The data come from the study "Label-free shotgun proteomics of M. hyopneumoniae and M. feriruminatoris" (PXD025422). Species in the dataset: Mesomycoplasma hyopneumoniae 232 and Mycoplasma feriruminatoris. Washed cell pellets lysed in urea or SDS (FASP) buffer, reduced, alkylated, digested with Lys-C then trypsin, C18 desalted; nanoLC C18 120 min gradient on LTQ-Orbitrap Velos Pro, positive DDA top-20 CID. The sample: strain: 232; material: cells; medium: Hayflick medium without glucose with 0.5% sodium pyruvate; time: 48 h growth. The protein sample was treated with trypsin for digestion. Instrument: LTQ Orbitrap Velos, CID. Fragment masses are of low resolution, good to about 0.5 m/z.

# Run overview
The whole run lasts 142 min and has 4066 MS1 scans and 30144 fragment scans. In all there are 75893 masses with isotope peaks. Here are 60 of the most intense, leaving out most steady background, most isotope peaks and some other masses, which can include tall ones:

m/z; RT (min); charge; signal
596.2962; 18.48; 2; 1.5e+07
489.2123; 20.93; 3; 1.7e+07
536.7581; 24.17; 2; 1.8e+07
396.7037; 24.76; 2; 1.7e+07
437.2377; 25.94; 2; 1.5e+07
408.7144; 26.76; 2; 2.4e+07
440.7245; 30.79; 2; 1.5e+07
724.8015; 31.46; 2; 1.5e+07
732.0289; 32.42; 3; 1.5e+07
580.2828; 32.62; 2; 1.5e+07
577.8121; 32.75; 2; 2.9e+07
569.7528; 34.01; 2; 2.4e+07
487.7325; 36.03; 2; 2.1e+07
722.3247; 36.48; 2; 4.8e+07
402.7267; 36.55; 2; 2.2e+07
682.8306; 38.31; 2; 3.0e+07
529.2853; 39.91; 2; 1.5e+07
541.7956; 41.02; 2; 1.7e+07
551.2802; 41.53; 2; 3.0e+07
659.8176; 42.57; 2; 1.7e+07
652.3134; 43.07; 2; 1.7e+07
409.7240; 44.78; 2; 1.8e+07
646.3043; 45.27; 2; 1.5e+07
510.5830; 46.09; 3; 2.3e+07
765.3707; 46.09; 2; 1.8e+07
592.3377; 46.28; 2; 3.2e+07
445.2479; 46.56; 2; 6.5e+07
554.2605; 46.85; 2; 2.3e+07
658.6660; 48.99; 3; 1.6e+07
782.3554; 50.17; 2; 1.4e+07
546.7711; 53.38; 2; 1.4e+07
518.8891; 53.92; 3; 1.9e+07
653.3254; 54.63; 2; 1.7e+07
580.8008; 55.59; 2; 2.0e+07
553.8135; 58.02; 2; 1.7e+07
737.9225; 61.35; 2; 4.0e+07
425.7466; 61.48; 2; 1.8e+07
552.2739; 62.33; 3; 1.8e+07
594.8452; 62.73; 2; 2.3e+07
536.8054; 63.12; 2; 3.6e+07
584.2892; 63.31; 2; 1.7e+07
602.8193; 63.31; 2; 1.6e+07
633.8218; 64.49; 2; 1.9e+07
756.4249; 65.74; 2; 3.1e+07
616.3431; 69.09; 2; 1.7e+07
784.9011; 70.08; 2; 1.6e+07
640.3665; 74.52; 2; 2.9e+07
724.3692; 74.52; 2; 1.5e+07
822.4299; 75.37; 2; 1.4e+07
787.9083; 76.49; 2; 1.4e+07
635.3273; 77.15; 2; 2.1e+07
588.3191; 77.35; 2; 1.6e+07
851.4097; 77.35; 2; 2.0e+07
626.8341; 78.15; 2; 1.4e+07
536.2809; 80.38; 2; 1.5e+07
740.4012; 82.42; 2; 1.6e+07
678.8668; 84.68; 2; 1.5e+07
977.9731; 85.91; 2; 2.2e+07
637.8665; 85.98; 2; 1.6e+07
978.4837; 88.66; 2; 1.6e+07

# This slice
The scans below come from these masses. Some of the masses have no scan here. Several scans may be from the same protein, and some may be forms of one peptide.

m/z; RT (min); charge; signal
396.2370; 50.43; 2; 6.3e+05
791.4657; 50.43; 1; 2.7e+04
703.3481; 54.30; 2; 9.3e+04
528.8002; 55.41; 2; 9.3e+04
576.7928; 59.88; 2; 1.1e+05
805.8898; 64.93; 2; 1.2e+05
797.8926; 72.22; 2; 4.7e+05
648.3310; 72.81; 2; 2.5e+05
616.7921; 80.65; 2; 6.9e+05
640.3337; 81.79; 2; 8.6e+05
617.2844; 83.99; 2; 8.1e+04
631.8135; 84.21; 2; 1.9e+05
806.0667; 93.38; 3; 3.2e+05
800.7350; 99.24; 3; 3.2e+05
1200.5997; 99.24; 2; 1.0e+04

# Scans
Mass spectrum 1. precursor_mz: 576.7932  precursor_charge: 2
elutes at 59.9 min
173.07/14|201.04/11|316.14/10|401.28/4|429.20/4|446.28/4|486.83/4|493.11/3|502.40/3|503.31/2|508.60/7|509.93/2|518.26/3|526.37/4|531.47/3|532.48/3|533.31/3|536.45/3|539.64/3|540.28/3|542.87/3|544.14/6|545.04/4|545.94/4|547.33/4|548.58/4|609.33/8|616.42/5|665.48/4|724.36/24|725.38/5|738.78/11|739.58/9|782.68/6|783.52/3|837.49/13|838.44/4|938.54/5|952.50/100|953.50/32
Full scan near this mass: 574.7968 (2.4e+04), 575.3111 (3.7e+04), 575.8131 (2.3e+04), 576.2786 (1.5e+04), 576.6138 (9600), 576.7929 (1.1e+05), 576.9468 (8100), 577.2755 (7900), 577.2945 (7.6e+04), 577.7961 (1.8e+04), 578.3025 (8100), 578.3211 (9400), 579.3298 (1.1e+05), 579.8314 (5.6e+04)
Interpretation: TVDIDYGEIK
Est. probability: 0.99
Lower-ranked matches: none
From: ABC transporter ATP binding protein (mhp171, Q601N1, Mesomycoplasma hyopneumoniae)
Labelled peaks: 446.28 y4; 609.33 y5; 724.36 y6; 837.49 y7; 952.50 y8; 201.04 b2; 316.14 b3; 544.14 b5; 173.07 a2; 401.28 a4; 725.38 y6 isotope; 838.44 y7 isotope; 953.50 y8 isotope

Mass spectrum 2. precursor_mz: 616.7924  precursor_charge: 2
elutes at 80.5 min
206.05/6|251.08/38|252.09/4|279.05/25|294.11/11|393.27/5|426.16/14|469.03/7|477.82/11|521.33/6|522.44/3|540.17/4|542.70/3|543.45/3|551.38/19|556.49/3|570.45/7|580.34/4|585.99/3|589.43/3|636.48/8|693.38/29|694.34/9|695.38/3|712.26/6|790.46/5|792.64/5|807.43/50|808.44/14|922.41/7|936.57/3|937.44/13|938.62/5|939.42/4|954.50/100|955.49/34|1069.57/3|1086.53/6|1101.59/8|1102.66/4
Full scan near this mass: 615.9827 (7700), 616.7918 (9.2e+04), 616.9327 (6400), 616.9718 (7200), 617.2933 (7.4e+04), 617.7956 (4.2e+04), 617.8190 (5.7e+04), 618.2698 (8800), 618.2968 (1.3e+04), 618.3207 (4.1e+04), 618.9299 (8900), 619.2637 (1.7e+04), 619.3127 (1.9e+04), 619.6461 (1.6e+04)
Interpretation: MFFNGDQVFK
Est. probability: 0.99
Lower-ranked matches: none
From: ABC transporter ATP binding protein (mhp171, Q601N1, Mesomycoplasma hyopneumoniae)
Labelled peaks: 294.11 y2; 393.27 y3; 521.33 y4; 636.48 y5; 693.38 y6; 807.43 y7; 954.50 y8; 477.82 y8 2+; 1101.59 y9; 551.38 y9 2+; 279.05 b2; 426.16 b3; 540.17 b4; 712.26 b6; 939.42 b8; 1086.53 b9; 790.46 y7-NH3; 936.57 y8-H2O; 937.44 y8-NH3; 580.34 b5-NH3; 922.41 b8-NH3; 1069.57 b9-NH3; 251.08 a2; 808.44 y7 isotope; 938.62 y8-NH3 isotope; 955.49 y8 isotope; 1102.66 y9 isotope

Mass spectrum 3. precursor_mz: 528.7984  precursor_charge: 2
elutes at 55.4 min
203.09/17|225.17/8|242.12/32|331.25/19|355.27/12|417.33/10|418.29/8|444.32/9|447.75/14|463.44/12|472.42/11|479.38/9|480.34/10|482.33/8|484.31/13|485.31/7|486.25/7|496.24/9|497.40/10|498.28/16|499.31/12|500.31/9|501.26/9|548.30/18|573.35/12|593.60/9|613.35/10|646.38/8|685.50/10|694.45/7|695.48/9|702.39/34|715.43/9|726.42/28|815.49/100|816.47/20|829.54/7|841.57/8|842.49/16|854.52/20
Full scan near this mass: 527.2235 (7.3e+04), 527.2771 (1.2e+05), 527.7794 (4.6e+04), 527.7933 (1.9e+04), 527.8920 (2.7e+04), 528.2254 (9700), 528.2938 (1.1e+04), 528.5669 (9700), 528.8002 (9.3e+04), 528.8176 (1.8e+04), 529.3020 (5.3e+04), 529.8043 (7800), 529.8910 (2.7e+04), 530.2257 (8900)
Interpretation: IQLEEIKPS
Est. probability: 0.99
Lower-ranked matches: none
From: ABC transporter ATP binding protein (mhp171, Q601N1, Mesomycoplasma hyopneumoniae)
Labelled peaks: 203.09 y2; 331.25 y3; 444.32 y4; 573.35 y5; 702.39 y6; 815.49 y7; 472.42 y8 2+; 242.12 b2; 355.27 b3; 484.31 b4; 613.35 b5; 726.42 b6; 854.52 b7; 225.17 b2-NH3; 816.47 y7 isotope

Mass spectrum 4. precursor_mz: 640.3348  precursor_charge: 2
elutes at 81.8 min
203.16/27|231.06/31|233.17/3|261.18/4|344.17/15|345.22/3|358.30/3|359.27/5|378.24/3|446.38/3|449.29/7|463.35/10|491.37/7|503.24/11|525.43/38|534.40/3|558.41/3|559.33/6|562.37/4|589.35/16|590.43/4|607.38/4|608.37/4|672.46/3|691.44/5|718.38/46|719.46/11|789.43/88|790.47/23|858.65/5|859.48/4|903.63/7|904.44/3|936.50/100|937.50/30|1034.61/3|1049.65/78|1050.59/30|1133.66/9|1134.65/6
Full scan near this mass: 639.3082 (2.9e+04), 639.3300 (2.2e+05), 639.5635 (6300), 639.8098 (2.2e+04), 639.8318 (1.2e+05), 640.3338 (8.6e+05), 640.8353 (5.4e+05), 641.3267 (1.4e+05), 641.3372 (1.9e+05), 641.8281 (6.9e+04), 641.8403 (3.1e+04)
Interpretation: MVIFAEDDLVK
Est. probability: 0.99
Lower-ranked matches: none
From: ABC transporter ATP binding protein (mhp171, Q601N1, Mesomycoplasma hyopneumoniae)
Labelled peaks: 359.27 y3; 589.35 y5; 718.38 y6; 789.43 y7; 936.50 y8; 1049.65 y9; 525.43 y9 2+; 231.06 b2; 344.17 b3; 491.37 b4; 562.37 b5; 691.44 b6; 1034.61 b9; 1133.66 b10; 203.16 a2; 463.35 a4; 534.40 a5; 590.43 y5 isotope; 719.46 y6 isotope; 790.47 y7 isotope; 937.50 y8 isotope; 1050.59 y9 isotope; 1134.65 b10 isotope

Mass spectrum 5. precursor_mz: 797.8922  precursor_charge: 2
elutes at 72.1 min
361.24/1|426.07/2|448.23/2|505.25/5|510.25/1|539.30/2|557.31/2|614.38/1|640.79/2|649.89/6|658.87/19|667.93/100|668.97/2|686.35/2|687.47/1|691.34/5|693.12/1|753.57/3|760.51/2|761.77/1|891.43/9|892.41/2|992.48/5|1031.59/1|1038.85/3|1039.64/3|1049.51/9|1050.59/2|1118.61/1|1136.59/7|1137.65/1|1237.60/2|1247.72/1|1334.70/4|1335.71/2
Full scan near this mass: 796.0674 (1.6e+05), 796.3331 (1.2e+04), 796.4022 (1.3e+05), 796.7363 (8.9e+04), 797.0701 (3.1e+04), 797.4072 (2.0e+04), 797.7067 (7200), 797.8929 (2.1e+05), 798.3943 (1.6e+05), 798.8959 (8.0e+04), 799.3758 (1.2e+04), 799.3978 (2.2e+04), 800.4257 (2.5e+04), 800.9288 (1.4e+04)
Interpretation: EMPTSGTISWGSTIK
Est. probability: 0.99
Lower-ranked matches: none
From: ABC transporter ATP binding protein (mhp171, Q601N1, Mesomycoplasma hyopneumoniae)
Labelled peaks: 361.24 y3; 448.23 y4; 505.25 y5; 691.34 y6; 891.43 y8; 992.48 y9; 1049.51 y10; 1136.59 y11; 1334.70 y13; 667.93 y13 2+; 658.87 y13-H2O 2+; 686.35 b7-H2O; 687.47 b7-H2O isotope; 892.41 y8 isotope; 1050.59 y10 isotope; 1137.65 y11 isotope; 1335.71 y13 isotope

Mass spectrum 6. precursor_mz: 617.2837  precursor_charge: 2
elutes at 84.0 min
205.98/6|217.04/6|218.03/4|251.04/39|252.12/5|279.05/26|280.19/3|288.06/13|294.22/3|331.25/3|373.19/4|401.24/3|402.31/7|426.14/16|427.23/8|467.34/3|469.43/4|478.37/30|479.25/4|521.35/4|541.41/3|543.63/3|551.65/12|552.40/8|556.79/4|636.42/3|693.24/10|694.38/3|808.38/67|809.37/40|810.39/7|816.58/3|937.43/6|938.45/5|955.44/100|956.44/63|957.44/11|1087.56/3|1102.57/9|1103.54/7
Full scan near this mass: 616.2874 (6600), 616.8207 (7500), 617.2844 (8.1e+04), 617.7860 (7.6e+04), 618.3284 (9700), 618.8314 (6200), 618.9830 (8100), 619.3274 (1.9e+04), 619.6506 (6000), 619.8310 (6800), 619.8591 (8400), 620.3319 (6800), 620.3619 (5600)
Compared with scan 2, this peptide measures about 0.98 Da heavier. Shared peaks include scan 2's b2, b3, y2, y4, y5, y6 and y9 2+.
Interpretation: MFFN(deam)GDQVFK
Est. probability: 0.98
Lower-ranked matches: none
From: ABC transporter ATP binding protein (mhp171, Q601N1, Mesomycoplasma hyopneumoniae)
Labelled peaks: 294.22 y2; 521.35 y4; 636.42 y5; 693.24 y6; 808.38 y7; 955.44 y8; 478.37 y8 2+; 1102.57 y9; 551.65 y9 2+; 279.05 b2; 426.14 b3; 1087.56 b9; 937.43 y8-H2O; 251.04 a2; 694.38 y6 isotope; 809.37 y7 isotope; 956.44 y8 isotope; 1103.54 y9 isotope

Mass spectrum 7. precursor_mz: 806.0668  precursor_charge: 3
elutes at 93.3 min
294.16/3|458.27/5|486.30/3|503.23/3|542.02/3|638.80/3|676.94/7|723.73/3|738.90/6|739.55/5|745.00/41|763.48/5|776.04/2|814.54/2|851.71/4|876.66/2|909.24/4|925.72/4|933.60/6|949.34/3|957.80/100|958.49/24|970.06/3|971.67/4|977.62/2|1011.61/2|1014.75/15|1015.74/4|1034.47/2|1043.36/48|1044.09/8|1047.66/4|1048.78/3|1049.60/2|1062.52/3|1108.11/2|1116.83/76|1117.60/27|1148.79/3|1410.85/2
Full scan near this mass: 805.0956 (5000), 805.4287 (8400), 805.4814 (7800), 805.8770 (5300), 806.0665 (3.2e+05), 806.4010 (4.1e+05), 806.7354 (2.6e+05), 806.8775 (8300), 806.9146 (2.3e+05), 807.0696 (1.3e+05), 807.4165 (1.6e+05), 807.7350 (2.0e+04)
Interpretation: ALFGNPDILIM(ox)DEPTNHLDFK
Est. probability: 0.90
Lower-ranked matches: none
From: ABC transporter ATP binding protein (mhp171, Q601N1, Mesomycoplasma hyopneumoniae)
Labelled peaks: 294.16 y2; 971.67 y8; 851.71 y14 2+; 909.24 y15 2+; 957.80 y16 2+; 638.80 y16 3+; 1014.75 y17 2+; 676.94 y17 3+; 1043.36 y18 2+; 1116.83 y19 2+; 745.00 y19 3+; 503.23 b5

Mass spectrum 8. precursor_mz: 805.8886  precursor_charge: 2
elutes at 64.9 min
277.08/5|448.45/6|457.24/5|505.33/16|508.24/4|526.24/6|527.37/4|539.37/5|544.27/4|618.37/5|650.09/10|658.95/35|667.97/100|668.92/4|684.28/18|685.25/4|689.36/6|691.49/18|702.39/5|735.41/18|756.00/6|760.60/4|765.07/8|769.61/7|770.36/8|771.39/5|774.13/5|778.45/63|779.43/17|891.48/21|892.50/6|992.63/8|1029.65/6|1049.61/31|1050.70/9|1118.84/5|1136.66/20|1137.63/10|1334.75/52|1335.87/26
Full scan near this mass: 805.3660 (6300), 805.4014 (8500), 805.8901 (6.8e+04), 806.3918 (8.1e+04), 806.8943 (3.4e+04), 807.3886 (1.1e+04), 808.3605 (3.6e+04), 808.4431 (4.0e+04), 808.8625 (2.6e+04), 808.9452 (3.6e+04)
Against scan 5, this peptide measures about 15.99 Da heavier. The peaks in common include that scan's y5, y6, y8, y9, y10, y11, y13 and y13 2+.
Interpretation: EM(ox)PTSGTISWGSTIK
Est. probability: 0.99
Lower-ranked matches: none
From: ABC transporter ATP binding protein (mhp171, Q601N1, Mesomycoplasma hyopneumoniae)
Labelled peaks: 448.45 y4; 505.33 y5; 691.49 y6; 778.45 y7; 891.48 y8; 992.63 y9; 1049.61 y10; 1136.66 y11; 1334.75 y13; 667.97 y13 2+; 277.08 b2; 658.95 y13-H2O 2+; 457.24 b4-H2O; 544.27 b5-H2O; 702.39 b7-H2O; 779.43 y7 isotope; 1050.70 y10 isotope; 1137.63 y11 isotope; 1335.87 y13 isotope

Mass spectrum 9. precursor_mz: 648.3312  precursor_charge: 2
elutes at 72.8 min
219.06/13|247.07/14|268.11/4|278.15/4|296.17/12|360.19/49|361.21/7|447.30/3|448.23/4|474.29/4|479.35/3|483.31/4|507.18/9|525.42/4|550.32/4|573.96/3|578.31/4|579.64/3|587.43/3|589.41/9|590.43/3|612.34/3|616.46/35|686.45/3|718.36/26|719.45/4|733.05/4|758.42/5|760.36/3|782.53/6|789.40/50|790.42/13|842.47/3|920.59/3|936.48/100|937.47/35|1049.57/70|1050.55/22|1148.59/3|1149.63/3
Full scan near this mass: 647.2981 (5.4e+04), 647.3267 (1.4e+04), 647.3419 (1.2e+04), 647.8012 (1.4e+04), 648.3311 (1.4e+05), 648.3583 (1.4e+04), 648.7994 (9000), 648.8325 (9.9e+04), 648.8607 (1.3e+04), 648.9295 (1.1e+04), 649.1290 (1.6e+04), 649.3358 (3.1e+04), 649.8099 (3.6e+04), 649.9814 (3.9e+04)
Relative to scan 4, the neutral mass is about 15.99 Da heavier. Shared peaks include that scan's y5, y6, y7, y8, y9 and y9 2+. Moved by the same mass: scan 4's b2 to 247.07, b3 to 360.19, b4 to 507.18, b5 to 578.31, b10 to 1149.63.
Interpretation: M(ox)VIFAEDDLVK
Est. probability: 0.99
Lower-ranked matches: none
From: ABC transporter ATP binding protein (mhp171, Q601N1, Mesomycoplasma hyopneumoniae)
Labelled peaks: 474.29 y4; 589.41 y5; 718.36 y6; 789.40 y7; 936.48 y8; 1049.57 y9; 525.42 y9 2+; 1148.59 y10; 247.07 b2; 360.19 b3; 507.18 b4; 578.31 b5; 1149.63 b10; 219.06 a2; 479.35 a4; 550.32 a5; 361.21 b3 isotope; 590.43 y5 isotope; 719.45 y6 isotope; 790.42 y7 isotope

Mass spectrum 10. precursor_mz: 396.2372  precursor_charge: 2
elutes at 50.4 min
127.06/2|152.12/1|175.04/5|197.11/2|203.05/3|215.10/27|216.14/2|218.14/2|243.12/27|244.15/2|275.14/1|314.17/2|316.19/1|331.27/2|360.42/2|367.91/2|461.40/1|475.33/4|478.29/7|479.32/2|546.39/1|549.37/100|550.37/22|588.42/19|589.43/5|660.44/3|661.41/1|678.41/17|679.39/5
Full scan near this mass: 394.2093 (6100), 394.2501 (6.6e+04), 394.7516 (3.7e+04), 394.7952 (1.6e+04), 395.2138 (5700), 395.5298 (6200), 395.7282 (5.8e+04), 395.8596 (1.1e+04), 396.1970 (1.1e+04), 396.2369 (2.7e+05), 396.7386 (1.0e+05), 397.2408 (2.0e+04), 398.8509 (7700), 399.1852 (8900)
Interpretation: LEAFIAK
Est. probability: 0.98
Lower-ranked matches: none
From: ABC transporter ATP binding protein (mhp171, Q601N1, Mesomycoplasma hyopneumoniae)
Labelled peaks: 218.14 y2; 331.27 y3; 478.29 y4; 549.37 y5; 678.41 y6; 243.12 b2; 660.44 y6-H2O; 215.10 a2; 479.32 y4 isotope; 550.37 y5 isotope; 679.39 y6 isotope

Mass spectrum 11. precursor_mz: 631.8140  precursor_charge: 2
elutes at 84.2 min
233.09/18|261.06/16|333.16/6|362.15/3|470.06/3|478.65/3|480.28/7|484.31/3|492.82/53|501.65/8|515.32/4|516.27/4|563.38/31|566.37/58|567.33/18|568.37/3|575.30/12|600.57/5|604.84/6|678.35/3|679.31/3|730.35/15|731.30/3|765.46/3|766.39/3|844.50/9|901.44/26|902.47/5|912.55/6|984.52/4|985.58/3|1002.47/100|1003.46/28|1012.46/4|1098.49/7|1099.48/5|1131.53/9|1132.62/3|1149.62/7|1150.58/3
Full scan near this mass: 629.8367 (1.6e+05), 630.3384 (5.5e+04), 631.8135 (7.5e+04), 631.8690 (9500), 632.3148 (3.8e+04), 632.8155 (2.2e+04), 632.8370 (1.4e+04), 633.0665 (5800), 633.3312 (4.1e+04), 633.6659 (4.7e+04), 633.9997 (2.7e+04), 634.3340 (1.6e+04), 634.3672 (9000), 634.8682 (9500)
Interpretation: IFTGNYSFWK
Est. probability: 0.99
Lower-ranked matches: none
From: ABC transporter ATP binding protein (mhp171, Q601N1, Mesomycoplasma hyopneumoniae)
Labelled peaks: 333.16 y2; 480.28 y3; 567.33 y4; 730.35 y5; 844.50 y6; 901.44 y7; 1002.47 y8; 501.65 y8 2+; 1149.62 y9; 575.30 y9 2+; 261.06 b2; 362.15 b3; 984.52 y8-H2O; 492.82 y8-H2O 2+; 1131.53 y9-H2O; 566.37 y9-H2O 2+; 515.32 b5-H2O; 516.27 b5-NH3; 678.35 b6-H2O; 765.46 b7-H2O; 766.39 b7-NH3; 912.55 b8-H2O; 1098.49 b9-H2O; 233.09 a2; 568.37 y4 isotope; 731.30 y5 isotope; 1003.46 y8 isotope; 1150.58 y9 isotope

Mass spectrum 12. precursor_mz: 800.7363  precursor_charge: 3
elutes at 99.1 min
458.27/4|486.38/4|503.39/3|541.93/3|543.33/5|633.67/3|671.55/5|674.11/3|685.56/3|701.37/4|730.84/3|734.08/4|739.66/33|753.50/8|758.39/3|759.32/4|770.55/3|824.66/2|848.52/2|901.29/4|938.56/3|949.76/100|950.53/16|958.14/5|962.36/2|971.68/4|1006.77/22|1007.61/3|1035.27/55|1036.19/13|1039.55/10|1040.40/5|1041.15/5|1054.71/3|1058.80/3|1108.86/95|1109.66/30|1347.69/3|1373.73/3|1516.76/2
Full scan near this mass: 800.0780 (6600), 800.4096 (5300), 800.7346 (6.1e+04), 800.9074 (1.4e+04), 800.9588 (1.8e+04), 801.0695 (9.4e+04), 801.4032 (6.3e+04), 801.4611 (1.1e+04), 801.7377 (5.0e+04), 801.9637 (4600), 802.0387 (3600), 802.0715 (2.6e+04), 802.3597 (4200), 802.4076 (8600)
Compared with scan 7, the neutral mass is about 15.99 Da lighter. The peaks in common include scan 7's b5 and y8. Moved by the same mass, divided by the ion's charge: scan 7's y15 2+ to 901.29, y16 2+ to 949.76, y17 2+ to 1006.77, y17 3+ to 671.55, y18 2+ to 1035.27.
Interpretation: ALFGNPDILIMDEPTNHLDFK
Est. probability: 0.90
Lower-ranked matches: none
From: ABC transporter ATP binding protein (mhp171, Q601N1, Mesomycoplasma hyopneumoniae)
Labelled peaks: 971.68 y8; 674.11 y11 2+; 901.29 y15 2+; 949.76 y16 2+; 1006.77 y17 2+; 671.55 y17 3+; 1035.27 y18 2+; 1108.86 y19 2+; 739.66 y19 3+; 503.39 b5; 1054.71 b10

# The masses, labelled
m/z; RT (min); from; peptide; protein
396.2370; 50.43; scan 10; LEAFIAK; mhp171
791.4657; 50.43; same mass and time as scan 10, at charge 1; LEAFIAK; mhp171
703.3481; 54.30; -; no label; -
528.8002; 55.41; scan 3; IQLEEIKPS; mhp171
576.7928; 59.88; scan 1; TVDIDYGEIK; mhp171
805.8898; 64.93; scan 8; EM(ox)PTSGTISWGSTIK; mhp171
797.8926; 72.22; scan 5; EMPTSGTISWGSTIK; mhp171
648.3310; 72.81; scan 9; M(ox)VIFAEDDLVK; mhp171
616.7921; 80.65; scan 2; MFFNGDQVFK; mhp171
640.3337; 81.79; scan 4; MVIFAEDDLVK; mhp171
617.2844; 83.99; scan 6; MFFN(deam)GDQVFK; mhp171
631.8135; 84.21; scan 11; IFTGNYSFWK; mhp171
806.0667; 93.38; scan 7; ALFGNPDILIM(ox)DEPTNHLDFK; mhp171
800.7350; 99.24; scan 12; ALFGNPDILIMDEPTNHLDFK; mhp171
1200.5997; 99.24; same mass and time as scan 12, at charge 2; ALFGNPDILIMDEPTNHLDFK; mhp171

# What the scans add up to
- Scans 1, 2, 3, 4, 5, 6, 7, 8, 9, 10, 11 and 12: 8 peptides of ABC transporter ATP binding protein (mhp171, Q601N1, Mesomycoplasma hyopneumoniae). These scans cover residues 169-189, 222-241, 265-271, 292-300, 350-360, 371-385 and 434-443 of its 538 residues.